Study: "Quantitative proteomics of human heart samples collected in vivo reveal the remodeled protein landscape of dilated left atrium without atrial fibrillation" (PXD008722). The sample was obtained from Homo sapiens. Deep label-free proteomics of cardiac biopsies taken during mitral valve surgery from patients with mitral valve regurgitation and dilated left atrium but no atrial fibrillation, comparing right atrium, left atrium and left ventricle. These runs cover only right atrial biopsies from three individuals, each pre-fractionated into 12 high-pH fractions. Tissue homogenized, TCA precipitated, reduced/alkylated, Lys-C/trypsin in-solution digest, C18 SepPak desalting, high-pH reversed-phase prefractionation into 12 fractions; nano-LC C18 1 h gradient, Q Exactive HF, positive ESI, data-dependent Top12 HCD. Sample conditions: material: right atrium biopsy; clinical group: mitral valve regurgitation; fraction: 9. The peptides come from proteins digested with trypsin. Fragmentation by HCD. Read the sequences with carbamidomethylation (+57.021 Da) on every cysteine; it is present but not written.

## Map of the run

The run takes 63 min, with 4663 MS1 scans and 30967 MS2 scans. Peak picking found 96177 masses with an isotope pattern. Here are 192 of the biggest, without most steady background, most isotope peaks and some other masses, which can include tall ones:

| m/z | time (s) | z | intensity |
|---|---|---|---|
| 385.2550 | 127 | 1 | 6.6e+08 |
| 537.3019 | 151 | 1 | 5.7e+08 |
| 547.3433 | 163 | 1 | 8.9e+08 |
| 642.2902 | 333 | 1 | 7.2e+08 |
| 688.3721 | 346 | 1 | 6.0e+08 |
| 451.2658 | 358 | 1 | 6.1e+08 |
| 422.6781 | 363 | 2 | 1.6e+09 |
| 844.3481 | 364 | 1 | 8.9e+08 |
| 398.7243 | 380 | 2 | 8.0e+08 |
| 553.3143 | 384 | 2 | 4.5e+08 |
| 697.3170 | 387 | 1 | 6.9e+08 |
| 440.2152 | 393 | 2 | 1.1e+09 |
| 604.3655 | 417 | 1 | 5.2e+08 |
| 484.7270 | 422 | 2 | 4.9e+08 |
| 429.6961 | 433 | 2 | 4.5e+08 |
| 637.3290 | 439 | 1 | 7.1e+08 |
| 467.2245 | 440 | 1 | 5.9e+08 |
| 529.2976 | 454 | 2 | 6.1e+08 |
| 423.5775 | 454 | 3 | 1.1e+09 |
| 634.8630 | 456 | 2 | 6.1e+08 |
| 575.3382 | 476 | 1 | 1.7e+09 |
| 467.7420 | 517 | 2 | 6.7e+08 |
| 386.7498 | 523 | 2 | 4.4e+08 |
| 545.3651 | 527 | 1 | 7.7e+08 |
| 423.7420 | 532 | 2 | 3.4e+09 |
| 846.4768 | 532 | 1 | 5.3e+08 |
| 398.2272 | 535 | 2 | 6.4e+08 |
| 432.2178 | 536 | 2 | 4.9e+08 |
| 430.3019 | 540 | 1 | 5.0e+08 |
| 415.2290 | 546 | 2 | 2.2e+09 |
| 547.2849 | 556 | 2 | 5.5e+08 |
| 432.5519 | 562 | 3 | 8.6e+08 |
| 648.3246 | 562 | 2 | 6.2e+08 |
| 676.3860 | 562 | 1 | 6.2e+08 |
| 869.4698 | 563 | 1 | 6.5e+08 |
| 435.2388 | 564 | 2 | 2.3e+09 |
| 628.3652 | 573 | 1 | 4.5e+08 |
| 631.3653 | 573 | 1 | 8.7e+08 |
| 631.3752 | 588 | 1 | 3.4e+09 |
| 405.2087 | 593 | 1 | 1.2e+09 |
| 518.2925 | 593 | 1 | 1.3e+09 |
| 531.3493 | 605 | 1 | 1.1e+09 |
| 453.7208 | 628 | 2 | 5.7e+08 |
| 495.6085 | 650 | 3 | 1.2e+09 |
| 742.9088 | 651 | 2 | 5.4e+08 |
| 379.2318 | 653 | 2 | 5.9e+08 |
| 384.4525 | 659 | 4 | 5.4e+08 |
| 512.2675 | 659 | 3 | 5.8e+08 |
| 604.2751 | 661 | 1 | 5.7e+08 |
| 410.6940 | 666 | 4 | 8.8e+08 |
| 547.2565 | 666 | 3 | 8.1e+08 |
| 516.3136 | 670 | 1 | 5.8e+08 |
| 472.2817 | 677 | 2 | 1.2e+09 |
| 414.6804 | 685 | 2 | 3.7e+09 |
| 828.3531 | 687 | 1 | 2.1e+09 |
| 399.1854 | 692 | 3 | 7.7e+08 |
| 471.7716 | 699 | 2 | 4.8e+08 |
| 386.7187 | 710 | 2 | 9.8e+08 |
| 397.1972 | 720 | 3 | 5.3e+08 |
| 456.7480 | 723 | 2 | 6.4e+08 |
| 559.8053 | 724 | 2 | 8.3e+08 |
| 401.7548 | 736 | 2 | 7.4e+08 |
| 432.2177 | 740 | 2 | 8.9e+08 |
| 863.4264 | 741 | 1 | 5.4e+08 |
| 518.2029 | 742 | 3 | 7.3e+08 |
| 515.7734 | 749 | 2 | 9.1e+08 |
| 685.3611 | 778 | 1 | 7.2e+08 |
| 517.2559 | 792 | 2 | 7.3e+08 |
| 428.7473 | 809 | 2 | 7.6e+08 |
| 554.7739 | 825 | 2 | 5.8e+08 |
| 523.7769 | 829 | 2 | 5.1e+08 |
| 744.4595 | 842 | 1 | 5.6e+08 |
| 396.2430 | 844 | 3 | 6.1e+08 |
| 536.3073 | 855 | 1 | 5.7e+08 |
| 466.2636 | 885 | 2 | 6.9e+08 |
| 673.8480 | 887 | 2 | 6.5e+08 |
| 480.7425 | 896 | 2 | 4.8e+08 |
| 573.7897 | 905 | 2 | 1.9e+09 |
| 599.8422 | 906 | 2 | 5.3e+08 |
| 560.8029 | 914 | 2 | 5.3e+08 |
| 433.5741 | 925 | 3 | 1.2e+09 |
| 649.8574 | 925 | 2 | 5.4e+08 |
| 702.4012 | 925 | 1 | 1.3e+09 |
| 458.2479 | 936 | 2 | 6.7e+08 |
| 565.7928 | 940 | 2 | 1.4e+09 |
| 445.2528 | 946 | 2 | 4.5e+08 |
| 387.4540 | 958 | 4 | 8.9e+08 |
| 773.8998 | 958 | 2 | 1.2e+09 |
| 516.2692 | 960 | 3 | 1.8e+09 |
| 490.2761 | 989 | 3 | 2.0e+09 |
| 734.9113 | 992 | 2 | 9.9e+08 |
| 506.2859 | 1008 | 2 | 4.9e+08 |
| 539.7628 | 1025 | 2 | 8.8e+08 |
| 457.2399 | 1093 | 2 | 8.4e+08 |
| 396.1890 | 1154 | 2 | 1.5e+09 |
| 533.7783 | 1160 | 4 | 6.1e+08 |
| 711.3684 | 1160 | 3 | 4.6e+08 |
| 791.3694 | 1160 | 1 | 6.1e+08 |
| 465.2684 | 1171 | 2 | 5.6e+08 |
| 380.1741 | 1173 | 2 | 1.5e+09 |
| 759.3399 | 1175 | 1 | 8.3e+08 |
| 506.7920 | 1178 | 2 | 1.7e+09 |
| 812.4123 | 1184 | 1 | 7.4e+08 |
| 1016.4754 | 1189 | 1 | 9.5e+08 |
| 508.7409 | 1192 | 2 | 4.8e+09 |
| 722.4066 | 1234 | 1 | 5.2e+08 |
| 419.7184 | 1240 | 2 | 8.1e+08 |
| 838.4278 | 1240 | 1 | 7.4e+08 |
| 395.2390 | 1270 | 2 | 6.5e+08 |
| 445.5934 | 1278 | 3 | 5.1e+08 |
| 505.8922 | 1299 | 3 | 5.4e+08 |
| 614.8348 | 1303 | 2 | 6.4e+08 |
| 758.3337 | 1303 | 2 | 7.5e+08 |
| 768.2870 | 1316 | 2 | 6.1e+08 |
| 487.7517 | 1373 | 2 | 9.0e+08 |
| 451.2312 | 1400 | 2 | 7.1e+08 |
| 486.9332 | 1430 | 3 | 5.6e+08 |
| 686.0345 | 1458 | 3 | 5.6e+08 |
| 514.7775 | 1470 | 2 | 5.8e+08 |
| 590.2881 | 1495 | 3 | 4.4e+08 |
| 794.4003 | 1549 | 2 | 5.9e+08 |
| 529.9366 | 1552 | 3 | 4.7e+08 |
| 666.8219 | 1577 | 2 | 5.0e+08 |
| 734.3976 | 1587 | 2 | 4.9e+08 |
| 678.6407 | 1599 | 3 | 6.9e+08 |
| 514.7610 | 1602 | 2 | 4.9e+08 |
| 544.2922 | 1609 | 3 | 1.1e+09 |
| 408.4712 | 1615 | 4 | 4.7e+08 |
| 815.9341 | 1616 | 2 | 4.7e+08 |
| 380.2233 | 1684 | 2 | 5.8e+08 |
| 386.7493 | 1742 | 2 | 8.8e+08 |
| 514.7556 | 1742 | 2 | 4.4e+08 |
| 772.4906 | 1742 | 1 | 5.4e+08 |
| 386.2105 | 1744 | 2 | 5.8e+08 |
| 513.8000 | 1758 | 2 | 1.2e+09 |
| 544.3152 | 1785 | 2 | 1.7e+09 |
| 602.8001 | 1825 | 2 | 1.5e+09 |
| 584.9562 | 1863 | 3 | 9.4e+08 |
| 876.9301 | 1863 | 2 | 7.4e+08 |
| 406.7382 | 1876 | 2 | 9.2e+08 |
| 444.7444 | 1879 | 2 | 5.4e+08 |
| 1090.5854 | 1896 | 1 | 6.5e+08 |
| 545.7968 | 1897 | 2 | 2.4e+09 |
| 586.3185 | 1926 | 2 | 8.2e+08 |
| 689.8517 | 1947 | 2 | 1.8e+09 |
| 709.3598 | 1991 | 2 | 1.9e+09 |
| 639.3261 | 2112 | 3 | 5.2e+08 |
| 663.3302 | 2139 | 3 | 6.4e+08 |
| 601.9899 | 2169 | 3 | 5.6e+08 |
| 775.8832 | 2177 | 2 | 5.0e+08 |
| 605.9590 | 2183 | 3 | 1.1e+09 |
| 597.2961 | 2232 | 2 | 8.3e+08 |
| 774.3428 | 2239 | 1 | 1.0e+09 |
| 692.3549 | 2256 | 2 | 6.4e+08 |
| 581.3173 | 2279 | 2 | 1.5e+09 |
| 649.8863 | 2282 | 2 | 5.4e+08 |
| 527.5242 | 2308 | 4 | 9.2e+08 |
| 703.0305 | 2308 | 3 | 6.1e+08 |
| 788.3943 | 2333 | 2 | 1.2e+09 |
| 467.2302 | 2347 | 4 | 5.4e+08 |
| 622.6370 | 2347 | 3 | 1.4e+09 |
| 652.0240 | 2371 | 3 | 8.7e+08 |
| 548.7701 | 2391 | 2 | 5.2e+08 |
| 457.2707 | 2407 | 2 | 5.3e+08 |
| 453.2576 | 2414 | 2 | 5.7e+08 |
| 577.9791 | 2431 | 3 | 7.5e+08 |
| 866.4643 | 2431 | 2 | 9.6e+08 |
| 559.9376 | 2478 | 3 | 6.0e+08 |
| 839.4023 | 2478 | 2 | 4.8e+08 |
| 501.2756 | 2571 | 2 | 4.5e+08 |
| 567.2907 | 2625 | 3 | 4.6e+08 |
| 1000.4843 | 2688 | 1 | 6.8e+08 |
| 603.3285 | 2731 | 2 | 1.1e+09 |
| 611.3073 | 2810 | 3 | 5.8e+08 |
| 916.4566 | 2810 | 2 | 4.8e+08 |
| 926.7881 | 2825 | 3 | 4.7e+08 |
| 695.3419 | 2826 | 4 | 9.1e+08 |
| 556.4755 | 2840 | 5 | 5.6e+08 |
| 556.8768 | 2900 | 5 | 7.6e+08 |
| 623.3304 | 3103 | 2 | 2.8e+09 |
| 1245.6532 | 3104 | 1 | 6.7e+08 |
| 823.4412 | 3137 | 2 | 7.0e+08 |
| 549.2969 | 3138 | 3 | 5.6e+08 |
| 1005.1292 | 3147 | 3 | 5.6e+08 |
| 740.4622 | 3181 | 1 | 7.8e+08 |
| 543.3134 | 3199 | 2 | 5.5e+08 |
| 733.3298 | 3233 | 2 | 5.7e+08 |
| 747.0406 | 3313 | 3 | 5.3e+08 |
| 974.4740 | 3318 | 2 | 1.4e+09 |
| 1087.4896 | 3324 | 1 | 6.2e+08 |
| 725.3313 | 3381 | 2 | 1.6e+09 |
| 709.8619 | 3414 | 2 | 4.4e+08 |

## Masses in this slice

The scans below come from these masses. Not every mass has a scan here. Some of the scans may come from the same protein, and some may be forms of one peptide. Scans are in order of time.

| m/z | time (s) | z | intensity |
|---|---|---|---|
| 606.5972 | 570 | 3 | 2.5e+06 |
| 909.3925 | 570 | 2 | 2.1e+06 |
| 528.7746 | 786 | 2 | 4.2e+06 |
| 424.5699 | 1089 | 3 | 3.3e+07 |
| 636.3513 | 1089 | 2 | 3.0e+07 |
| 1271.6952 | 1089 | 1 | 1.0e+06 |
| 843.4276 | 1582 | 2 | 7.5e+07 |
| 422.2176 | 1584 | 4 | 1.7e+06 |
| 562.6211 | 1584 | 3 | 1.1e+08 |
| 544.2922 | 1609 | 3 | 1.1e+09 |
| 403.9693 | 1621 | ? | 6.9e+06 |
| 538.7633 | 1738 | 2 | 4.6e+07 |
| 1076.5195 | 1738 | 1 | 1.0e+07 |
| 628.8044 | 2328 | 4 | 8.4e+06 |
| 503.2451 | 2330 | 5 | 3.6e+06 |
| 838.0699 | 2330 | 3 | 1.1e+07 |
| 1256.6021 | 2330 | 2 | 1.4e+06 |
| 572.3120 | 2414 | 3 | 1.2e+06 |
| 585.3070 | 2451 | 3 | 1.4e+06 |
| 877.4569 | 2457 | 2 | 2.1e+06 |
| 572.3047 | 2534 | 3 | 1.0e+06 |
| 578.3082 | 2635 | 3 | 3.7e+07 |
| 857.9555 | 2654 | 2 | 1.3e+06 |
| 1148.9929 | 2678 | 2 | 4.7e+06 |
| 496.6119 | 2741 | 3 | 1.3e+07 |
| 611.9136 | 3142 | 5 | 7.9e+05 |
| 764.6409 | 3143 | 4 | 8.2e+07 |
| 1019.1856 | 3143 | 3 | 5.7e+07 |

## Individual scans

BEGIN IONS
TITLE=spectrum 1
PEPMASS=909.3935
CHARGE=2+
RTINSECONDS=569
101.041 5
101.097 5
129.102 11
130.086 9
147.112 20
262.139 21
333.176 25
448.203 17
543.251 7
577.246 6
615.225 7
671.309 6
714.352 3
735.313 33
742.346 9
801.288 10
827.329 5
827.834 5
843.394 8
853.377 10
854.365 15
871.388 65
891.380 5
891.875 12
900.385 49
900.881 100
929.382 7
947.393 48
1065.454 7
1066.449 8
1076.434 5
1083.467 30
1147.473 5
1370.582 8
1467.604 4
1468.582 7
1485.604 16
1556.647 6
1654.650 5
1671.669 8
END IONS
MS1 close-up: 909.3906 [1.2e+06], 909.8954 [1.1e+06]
Best hit: QREEQAEPDGTEDADK - almost certain, 99%
Fragment ions:
y1-H2O 129.102
y1-NH3 130.086
y1 147.112
y2 262.139
y3 333.176
y4 448.203
b4 543.251
y5 577.246
int. PDGTED 615.225
b5 671.309
a6 714.352
y7 735.313
b6 742.346
b15-H2O++ 827.329
b15-H2O++ isotope 827.834
a7 843.394
b7-H2O 853.377
b7-NH3 854.365
b7 871.388
prec-H2O++ 900.385
prec-NH3++ 900.881
y9-H2O 929.382
y9 947.393
b9-H2O 1065.454
b9-NH3 1066.449
y10 1076.434
b9 1083.467
y11 1147.473
b12 1370.582
b13-H2O 1467.604
b13-NH3 1468.582
b13 1485.604
b14 1556.647
b15-NH3 1654.650
b15 1671.669

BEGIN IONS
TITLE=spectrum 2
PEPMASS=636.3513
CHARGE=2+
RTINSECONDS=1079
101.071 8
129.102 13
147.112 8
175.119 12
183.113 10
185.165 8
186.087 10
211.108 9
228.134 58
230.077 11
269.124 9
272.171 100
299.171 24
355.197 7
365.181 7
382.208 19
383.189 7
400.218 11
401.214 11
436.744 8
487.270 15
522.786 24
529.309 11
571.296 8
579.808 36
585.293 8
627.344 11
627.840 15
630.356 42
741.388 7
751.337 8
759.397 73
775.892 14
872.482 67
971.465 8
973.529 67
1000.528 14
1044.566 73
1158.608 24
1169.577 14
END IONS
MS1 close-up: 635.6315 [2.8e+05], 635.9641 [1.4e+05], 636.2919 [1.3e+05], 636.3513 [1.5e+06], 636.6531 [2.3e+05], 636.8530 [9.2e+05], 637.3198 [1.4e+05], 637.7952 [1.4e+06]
Best hit: INATLETKQ(deam)PR - almost certain, 99%
Fragment ions:
y1 175.119
int. NA 186.087
b2-NH3 211.108
b2 228.134
y2 272.171
b3 299.171
int. KQ(deam)P 355.197
b4-H2O 382.208
b4-NH3 383.189
b4 400.218
y3 401.214
y7++ 436.744
y8++ 487.270
y9++ 522.786
y4 529.309
y10-NH3++ 571.296
y10++ 579.808
prec-H2O++ 627.344
prec-NH3++ 627.840
y5 630.356
y6-H2O 741.388
y6 759.397
y7 872.482
y8 973.529
b9 1000.528
y9 1044.566
y10 1158.608

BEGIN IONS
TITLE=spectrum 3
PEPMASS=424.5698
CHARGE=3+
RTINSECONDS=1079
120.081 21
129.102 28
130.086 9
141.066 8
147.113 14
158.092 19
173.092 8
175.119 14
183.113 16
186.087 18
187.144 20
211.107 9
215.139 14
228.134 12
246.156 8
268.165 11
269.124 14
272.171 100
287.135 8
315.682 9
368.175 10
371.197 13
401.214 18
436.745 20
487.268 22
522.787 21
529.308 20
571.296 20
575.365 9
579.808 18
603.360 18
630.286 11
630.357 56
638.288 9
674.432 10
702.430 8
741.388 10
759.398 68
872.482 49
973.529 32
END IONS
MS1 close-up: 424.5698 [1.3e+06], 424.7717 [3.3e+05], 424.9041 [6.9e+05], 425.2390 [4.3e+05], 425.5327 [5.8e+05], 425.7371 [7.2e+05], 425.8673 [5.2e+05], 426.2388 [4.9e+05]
Same neutral mass as scan 2, in a different charge state and at about the same time. Shared peaks include scan 2's y5, y6, y7, y7++, y8, y8++, y9++ and y10++.
Best hit: INATLETKQ(deam)PR - almost certain, 99%
Fragment ions:
y1-NH3 158.092
int. AT 173.092
y1 175.119
int. NA 186.087
int. TL-CO 187.144
b2-NH3 211.107
int. TL 215.139
b2 228.134
int. NAT-H2O 269.124
y2 272.171
int. NAT 287.135
y5++ 315.682
y6-H2O++ 371.197
y3 401.214
y7++ 436.745
y8++ 487.268
y9++ 522.787
y4 529.308
y10-NH3++ 571.296
y10++ 579.808
y5 630.357
y6-H2O 741.388
y6 759.398
y7 872.482
y8 973.529

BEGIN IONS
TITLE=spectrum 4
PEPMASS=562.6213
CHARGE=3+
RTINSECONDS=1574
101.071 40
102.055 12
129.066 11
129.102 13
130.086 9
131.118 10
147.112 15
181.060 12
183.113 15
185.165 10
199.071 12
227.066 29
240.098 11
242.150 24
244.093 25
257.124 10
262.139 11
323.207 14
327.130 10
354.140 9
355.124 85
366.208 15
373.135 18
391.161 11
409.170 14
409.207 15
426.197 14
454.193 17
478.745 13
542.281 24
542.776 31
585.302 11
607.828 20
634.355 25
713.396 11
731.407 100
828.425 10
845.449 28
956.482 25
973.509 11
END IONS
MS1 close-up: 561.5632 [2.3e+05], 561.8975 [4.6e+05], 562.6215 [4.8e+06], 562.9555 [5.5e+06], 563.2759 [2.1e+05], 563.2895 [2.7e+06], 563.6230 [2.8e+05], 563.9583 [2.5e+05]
Best hit: EDQVLQQNPPKFDK - almost certain, 99%
Fragment ions:
imm Q 101.071
a1 102.055
y1-H2O 129.102
y1-NH3 130.086
y1 147.112
b2-H2O 227.066
int. LQ 242.150
int. DQ 244.093
int. QQ 257.124
y2 262.139
int. PPK 323.207
b3-H2O 355.124
y6++ 366.208
b3 373.135
y3 409.207
b4-H2O 454.193
y8-NH3++ 478.745
y9-H2O++ 542.281
y9-NH3++ 542.776
int. PPKFD 585.302
y10++ 607.828
y5 634.355
y6-H2O 713.396
y6 731.407
y7-NH3 828.425
y7 845.449
y8-NH3 956.482
y8 973.509

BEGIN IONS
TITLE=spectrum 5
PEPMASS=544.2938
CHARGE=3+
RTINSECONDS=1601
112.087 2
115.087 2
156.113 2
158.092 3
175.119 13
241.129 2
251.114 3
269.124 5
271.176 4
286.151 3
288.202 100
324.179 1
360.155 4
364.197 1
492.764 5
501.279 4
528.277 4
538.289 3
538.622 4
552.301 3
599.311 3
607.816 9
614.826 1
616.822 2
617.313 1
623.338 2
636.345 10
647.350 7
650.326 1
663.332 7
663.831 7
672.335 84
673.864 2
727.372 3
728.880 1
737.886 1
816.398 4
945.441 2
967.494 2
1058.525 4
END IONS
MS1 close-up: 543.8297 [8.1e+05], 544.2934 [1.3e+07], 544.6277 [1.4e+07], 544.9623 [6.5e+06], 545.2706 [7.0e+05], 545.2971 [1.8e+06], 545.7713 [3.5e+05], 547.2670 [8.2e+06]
Best hit: ERLEAQTRPFDIR - almost certain, 99%
Fragment ions:
imm R-NH3 112.087
y1-NH3 158.092
y1 175.119
b2-NH3 269.124
y2-NH3 271.176
b2 286.151
y2 288.202
y5++ 324.179
int. PFD 360.155
b8++ 492.764
y12+++ 501.279
b4 528.277
prec-H2O+++ 538.289
prec-NH3+++ 538.622
y9++ 552.301
b5 599.311
y10-H2O++ 607.816
b10++ 614.826
y10++ 616.822
y5 647.350
b11-H2O++ 663.332
b11-H2O++ isotope 663.831
b11++ 672.335
b6 727.372
b12++ 728.880
b8-NH3 967.494

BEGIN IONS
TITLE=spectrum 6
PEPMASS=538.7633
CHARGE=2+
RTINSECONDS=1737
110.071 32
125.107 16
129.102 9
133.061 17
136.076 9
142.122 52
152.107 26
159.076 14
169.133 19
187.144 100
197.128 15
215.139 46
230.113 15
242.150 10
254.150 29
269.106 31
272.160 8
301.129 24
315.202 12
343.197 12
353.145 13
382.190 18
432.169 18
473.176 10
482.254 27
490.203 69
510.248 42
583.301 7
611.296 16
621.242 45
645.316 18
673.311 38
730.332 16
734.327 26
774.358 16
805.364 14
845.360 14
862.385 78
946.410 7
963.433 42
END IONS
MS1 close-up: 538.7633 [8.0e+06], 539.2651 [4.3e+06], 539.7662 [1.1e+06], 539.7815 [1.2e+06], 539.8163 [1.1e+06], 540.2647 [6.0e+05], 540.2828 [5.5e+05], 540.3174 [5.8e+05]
Best hit: LTGAIMHYGN - almost certain, 99%
Fragment ions:
imm H 110.071
y1 133.061
imm Y 136.076
int. TG 159.076
a2 187.144
b2-H2O 197.128
b2 215.139
int. TGA 230.113
int. GAI 242.150
b3-H2O 254.150
int. MH 269.106
b3 272.160
int. HY 301.129
a4 315.202
b4 343.197
y3 353.145
int. IMH 382.190
int. MHY 432.169
y4-NH3 473.176
y4 490.203
y5 621.242
y6 734.327
y7 805.364
y8-NH3 845.360
y8 862.385
y9-NH3 946.410
y9 963.433

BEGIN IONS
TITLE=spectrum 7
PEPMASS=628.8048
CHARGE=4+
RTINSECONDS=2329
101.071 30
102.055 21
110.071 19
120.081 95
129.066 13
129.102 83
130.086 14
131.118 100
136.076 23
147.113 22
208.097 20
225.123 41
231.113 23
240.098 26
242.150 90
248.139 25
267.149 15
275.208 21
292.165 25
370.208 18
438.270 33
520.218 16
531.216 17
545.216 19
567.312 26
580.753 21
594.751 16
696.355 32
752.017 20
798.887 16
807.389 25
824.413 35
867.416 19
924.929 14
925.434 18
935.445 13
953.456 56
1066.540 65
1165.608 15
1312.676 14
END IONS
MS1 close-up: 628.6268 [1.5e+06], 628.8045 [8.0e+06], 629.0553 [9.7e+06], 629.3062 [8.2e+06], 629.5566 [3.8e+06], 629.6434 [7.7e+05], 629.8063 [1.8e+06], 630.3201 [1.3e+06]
Best hit: LQQFFN(deam)HHM(ox)FVLEQEEYKK - highly likely, 90%
Fragment ions:
imm Q 101.071
imm E 102.055
imm H 110.071
imm F 120.081
y1-H2O 129.102
y1-NH3 130.086
imm Y 136.076
y1 147.113
b2-NH3 225.123
b2 242.150
y2 275.208
int. YK 292.165
b3 370.208
y3 438.270
y4 567.312
y5 696.355
y12++ 798.887
y6-NH3 807.389
y6 824.413
y13++ 867.416
y14++ 924.929
y14++ isotope 925.434
y7-H2O 935.445
y7 953.456
y8 1066.540
y9 1165.608
y10 1312.676

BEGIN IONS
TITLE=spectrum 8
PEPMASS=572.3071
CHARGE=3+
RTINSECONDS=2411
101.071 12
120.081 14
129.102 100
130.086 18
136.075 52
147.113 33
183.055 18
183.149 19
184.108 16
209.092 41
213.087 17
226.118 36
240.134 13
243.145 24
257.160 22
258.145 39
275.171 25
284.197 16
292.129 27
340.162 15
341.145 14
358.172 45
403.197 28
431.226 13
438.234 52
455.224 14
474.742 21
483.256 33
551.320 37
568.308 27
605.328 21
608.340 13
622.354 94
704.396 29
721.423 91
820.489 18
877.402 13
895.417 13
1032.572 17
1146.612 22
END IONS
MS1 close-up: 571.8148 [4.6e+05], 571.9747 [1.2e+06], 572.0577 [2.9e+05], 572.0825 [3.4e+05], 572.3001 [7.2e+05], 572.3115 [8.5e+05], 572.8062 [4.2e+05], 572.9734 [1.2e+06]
Best hit: not identified

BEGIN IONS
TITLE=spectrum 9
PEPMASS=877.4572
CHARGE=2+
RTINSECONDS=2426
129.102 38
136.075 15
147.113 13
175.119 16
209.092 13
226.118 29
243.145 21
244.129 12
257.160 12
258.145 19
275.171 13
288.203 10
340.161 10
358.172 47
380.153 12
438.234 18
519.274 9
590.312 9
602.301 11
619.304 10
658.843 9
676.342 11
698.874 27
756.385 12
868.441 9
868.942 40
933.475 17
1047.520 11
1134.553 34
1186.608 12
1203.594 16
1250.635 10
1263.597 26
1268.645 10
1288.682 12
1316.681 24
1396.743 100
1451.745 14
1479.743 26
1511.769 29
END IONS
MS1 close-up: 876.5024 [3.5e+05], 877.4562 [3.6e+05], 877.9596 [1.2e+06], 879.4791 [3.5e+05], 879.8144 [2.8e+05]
Best hit: NKDPLNETVVALYQK with a sodium ion in place of a proton (+21.982 Da) (unlocalised) - highly likely, 90%
Fragment ions:
y1-H2O 129.102
imm Y 136.075
y1 147.113
b2-NH3 226.118
b2 243.145
int. KD 244.129
y2-H2O 257.160
y2-NH3 258.145
y2 275.171
b3-H2O 340.161
b3 358.172
y3 438.234
b11++ 602.301
b12++ 658.843
y12++ 698.874
y13++ 756.385
prec-NH3++ 868.942
y10 1186.608
b11 1203.594
a12 1288.682
b12 1316.681
y12 1396.743
a13 1451.745
b13 1479.743
y13 1511.769

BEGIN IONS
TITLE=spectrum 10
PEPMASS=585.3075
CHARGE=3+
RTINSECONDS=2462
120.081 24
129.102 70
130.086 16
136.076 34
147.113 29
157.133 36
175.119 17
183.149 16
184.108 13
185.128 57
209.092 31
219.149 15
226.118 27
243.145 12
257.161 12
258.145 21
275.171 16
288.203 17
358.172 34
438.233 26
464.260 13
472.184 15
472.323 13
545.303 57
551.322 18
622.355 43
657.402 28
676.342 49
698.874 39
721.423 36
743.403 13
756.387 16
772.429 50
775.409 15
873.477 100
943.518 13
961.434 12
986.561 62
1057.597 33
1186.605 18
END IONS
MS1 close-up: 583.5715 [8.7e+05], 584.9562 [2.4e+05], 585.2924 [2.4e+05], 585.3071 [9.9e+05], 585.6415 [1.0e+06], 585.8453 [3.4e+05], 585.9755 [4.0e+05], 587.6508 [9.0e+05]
Same neutral mass as scan 9, in a different charge state. Shared peaks include that scan's b2, b3, y1, y2, y3, y10, y12++ and y13++.
Best hit: NKDPLNETVVALYQK + a sodium ion in place of a proton (+21.982 Da) (site open) - highly likely, 90%
Fragment ions:
y1-H2O 129.102
y1-NH3 130.086
imm Y 136.076
y1 147.113
b2-NH3 226.118
b2 243.145
y2-H2O 257.161
y2-NH3 258.145
y2 275.171
b3 358.172
y3 438.233
y4 551.322
y5 622.355
y12++ 698.874
y6 721.423
y13++ 756.387
y10 1186.605

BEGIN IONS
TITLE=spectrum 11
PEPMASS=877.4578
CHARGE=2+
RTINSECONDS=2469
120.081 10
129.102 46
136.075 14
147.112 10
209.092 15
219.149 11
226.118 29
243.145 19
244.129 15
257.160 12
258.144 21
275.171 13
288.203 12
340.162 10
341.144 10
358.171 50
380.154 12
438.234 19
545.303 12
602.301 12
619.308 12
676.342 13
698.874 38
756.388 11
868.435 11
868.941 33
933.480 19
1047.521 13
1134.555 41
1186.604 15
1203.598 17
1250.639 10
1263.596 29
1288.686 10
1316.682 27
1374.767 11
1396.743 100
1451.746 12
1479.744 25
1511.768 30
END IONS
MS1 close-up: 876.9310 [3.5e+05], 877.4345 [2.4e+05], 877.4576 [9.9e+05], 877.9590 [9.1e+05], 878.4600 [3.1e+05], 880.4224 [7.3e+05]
Same neutral mass as scan 10, at another charge and at about the same time. Recurring here: that scan's b2, b3, y1, y2, y3, y10, y12++ and y13++.
Best hit: NKDPLNETVVALYQK + a sodium ion in place of a proton (+21.982 Da) (site open) - highly likely, 90%
Fragment ions:
y1-H2O 129.102
imm Y 136.075
y1 147.112
b2-NH3 226.118
b2 243.145
int. KD 244.129
y2-H2O 257.160
y2-NH3 258.144
y2 275.171
b3-H2O 340.162
b3-NH3 341.144
b3 358.171
y3 438.234
b11++ 602.301
y12++ 698.874
y13++ 756.388
prec-NH3++ 868.941
y10 1186.604
b11 1203.598
a12 1288.686
b12 1316.682
y12 1396.743
a13 1451.746
b13 1479.744
y13 1511.768

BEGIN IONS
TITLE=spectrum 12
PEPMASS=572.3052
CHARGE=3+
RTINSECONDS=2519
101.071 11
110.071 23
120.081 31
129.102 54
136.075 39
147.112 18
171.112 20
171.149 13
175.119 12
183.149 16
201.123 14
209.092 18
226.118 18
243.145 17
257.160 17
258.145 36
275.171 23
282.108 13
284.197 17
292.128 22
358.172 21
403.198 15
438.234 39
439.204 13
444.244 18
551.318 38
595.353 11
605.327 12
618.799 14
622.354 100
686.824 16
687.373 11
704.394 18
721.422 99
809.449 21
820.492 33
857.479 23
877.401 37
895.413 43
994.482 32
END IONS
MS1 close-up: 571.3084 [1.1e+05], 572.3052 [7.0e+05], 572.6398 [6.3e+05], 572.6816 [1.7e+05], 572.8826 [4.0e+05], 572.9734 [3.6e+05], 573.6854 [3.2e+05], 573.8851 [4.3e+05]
Relative to scan 9, this peptide measures about 39.01 Da lighter. Shared peaks include scan 9's b2, b3, y1, y2 and y3.
Best hit: NKDPLN(-nh3)ETVVALYQK - more likely than not, 65%
Fragment ions:
imm Q 101.071
y1-H2O 129.102
imm Y 136.075
y1 147.112
int. VA 171.112
int. TV 201.123
b2-NH3 226.118
b2 243.145
y2-H2O 257.160
y2-NH3 258.145
y2 275.171
int. VAL 284.197
int. YQ 292.128
b3 358.172
y3 438.234
b8-H2O++ 439.204
y4 551.318
y5-NH3 605.327
y5 622.354
y6-NH3 704.394
y6 721.422
y7 820.492
b8-H2O 877.401
b8 895.413
b9 994.482

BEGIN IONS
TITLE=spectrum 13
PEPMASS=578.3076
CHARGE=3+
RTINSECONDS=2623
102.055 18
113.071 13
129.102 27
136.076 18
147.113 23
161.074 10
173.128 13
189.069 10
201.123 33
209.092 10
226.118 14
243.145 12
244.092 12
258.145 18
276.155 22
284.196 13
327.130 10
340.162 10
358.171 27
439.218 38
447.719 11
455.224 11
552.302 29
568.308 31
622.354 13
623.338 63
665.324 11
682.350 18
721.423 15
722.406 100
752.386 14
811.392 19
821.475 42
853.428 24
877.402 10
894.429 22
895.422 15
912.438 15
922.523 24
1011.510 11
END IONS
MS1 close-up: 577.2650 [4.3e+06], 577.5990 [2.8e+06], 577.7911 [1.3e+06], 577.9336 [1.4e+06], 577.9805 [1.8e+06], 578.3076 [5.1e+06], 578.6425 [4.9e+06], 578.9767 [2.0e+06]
Compared with scan 9, this peptide measures about 21.00 Da lighter. Recurring here: scan 9's b2, b3 and y1.
Best hit: NKDPLNETVVALYQ(deam)K - almost certain, 99%
Fragment ions:
imm E 102.055
b2-H2O++ 113.071
y1-H2O 129.102
imm Y 136.076
y1 147.113
int. TV-CO 173.128
int. TV 201.123
b2-NH3 226.118
b2 243.145
int. NE 244.092
y2-H2O 258.145
y2 276.155
int. VAL 284.196
b3-H2O 340.162
b3 358.171
y3 439.218
b8-H2O++ 447.719
b4 455.224
y4 552.302
b5 568.308
y5 623.338
b6-NH3 665.324
b6 682.350
y6 722.406
b7 811.392
y7 821.475
b8-H2O 894.429
b8-NH3 895.422
b8 912.438
y8 922.523
b9 1011.510

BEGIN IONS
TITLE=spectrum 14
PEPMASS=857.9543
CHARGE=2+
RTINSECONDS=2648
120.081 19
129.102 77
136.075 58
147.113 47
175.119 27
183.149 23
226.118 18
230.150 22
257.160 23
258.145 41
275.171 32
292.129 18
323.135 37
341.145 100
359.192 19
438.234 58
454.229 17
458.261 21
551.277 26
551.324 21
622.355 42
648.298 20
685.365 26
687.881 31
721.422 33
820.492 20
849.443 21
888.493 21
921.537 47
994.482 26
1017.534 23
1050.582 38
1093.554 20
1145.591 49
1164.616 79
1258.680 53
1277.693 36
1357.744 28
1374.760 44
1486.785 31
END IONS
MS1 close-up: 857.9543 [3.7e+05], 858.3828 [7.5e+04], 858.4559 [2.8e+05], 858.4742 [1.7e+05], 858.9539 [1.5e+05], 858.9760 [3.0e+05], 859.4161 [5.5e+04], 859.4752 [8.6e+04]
Compared with scan 9, this peptide measures about 39.01 Da lighter. Shared peaks include scan 9's y1, y2 and y3.
Best hit: N(-nh3)KDPLNETVVALYQK - more likely than not, 75%
Fragment ions:
y1-H2O 129.102
imm Y 136.075
y1 147.113
b2 226.118
y2-H2O 257.160
y2-NH3 258.145
y2 275.171
int. YQ 292.129
b3-H2O 323.135
b3 341.145
y3 438.234
int. PLNE 454.229
b5 551.277
y5 622.355
b6-NH3 648.298
y12++ 687.881
y6 721.422
y7 820.492
prec-NH3++ 849.443
y8 921.537
b9 994.482
y9 1050.582
b10 1093.554
y10 1164.616
y12-NH3 1357.744
y12 1374.760

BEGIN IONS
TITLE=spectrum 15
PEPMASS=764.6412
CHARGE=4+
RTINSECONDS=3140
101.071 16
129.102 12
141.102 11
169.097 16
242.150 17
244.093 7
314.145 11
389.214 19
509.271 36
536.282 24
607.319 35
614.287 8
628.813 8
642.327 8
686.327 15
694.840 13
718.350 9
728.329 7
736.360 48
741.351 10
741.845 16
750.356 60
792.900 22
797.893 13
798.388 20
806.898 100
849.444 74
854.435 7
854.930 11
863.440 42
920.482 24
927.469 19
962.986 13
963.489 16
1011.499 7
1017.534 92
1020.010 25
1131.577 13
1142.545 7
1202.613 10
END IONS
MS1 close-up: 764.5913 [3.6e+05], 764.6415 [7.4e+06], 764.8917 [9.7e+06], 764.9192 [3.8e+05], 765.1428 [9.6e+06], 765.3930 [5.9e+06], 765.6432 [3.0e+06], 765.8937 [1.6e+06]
Best hit: KDNANANKGTLEDQIIQANPALEAFGNAK - almost certain, 99%
Fragment ions:
imm Q 101.071
y1-H2O 129.102
int. PA-CO 141.102
int. PA 169.097
int. QI 242.150
int. DQ 244.093
int. QAN 314.145
y4 389.214
y10++ 509.271
y5 536.282
y6 607.319
b6 614.287
b12++ 628.813
b18+++ 642.327
b13++ 686.327
y7-H2O 718.350
b7 728.329
y7 736.360
b14-H2O++ 741.351
b14-NH3++ 741.845
b14++ 750.356
b15-H2O++ 797.893
b15-NH3++ 798.388
b15++ 806.898
y8 849.444
b16-H2O++ 854.435
b16-NH3++ 854.930
b16++ 863.440
y9 920.482
b17++ 927.469
b18++ 962.986
b18++ isotope 963.489
b19-NH3++ 1011.499
y10 1017.534
b19++ 1020.010
y11 1131.577
y12 1202.613

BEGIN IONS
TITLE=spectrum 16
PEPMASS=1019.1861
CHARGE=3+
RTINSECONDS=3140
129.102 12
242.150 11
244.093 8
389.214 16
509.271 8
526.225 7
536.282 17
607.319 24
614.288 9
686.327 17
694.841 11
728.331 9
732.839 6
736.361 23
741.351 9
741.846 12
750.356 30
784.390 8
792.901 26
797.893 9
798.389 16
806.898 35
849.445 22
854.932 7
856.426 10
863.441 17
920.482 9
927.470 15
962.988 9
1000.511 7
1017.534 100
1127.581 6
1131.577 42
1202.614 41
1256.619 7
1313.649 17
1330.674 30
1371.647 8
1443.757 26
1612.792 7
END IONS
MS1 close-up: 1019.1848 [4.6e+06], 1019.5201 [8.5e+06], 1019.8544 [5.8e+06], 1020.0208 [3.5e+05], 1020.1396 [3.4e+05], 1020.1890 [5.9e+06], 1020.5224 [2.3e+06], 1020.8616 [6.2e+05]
The same neutral mass as scan 15, in a different charge state and at about the same time. Recurring here: that scan's y6, y7, y8, y9, y10, y10++, y11 and y12.
Best hit: KDNANANKGTLEDQIIQANPALEAFGNAK - almost certain, 99%
Fragment ions:
y1-H2O 129.102
int. QI 242.150
int. DQ 244.093
y4 389.214
y10++ 509.271
b5-NH3 526.225
y5 536.282
y6 607.319
b6 614.288
b13++ 686.327
b7 728.331
y7 736.361
b14-H2O++ 741.351
b14-NH3++ 741.846
b14++ 750.356
b15-H2O++ 797.893
b15-NH3++ 798.389
b15++ 806.898
y8 849.445
b16-NH3++ 854.932
b8 856.426
b16++ 863.441
y9 920.482
b17++ 927.470
b18++ 962.988
y10-NH3 1000.511
y10 1017.534
b11 1127.581
y11 1131.577
y12 1202.614
b12 1256.619
y13-NH3 1313.649
y13 1330.674
b13 1371.647
y14 1443.757
b15 1612.792

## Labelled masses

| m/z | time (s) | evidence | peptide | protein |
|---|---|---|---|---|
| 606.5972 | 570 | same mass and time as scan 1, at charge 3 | QREEQAEPDGTEDADK | MYH6 |
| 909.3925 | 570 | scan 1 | QREEQAEPDGTEDADK | MYH6 |
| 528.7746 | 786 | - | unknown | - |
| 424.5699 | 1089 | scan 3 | INATLETKQ(deam)PR | MYH6 (or a close relative) |
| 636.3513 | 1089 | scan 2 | INATLETKQ(deam)PR | MYH6 (or a close relative) |
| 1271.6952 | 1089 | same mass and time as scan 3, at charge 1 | INATLETKQ(deam)PR | MYH6 (or a close relative) |
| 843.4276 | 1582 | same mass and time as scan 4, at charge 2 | EDQVLQQNPPKFDK | MYH6 |
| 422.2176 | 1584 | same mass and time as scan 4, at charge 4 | EDQVLQQNPPKFDK | MYH6 |
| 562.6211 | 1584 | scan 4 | EDQVLQQNPPKFDK | MYH6 |
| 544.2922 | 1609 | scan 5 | ERLEAQTRPFDIR | MYH6 |
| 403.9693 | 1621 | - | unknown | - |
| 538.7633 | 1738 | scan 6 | LTGAIMHYGN | MYH6 |
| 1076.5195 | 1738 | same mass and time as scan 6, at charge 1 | LTGAIMHYGN | MYH6 |
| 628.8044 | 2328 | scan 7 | LQQFFN(deam)HHM(ox)FVLEQEEYKK | MYH6 (or a close relative) |
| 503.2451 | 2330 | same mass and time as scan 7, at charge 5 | LQQFFN(deam)HHM(ox)FVLEQEEYKK | MYH6 (or a close relative) |
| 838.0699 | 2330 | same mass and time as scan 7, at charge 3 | LQQFFN(deam)HHM(ox)FVLEQEEYKK | MYH6 (or a close relative) |
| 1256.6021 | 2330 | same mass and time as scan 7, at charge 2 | LQQFFN(deam)HHM(ox)FVLEQEEYKK | MYH6 (or a close relative) |
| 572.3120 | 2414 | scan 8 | unknown | - |
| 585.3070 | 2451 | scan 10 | NKDPLNETVVALYQK plus a sodium ion in place of a proton (+21.982 Da), site not determined | MYH6 |
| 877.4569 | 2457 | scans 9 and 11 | NKDPLNETVVALYQK + a sodium ion in place of a proton (+21.982 Da) (site open) | MYH6 |
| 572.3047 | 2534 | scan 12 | NKDPLN(-nh3)ETVVALYQK (uncertain) | MYH6, if the peptide is right |
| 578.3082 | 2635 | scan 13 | NKDPLNETVVALYQ(deam)K | MYH6 |
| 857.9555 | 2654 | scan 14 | N(-nh3)KDPLNETVVALYQK (uncertain) | MYH6, if the peptide is right |
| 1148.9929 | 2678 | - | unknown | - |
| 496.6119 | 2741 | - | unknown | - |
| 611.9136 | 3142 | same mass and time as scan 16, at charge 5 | KDNANANKGTLEDQIIQANPALEAFGNAK | MYH6 |
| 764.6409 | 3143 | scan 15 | KDNANANKGTLEDQIIQANPALEAFGNAK | MYH6 |
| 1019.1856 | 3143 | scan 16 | KDNANANKGTLEDQIIQANPALEAFGNAK | MYH6 |

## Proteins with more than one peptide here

- Scans 1, 2, 3, 4, 5, 6, 7, 9, 10, 11, 13, 15 and 16: 8 peptides of Myosin-6 (MYH6, P13533). These scans cover residues 22-34, 73-86, 207-235, 353-362, 369-384, 444-454, 486-504 and 598-612 of its 1939 residues. 2 of the peptides could also come from a close relative. Scans 12 and 14 may belong here too.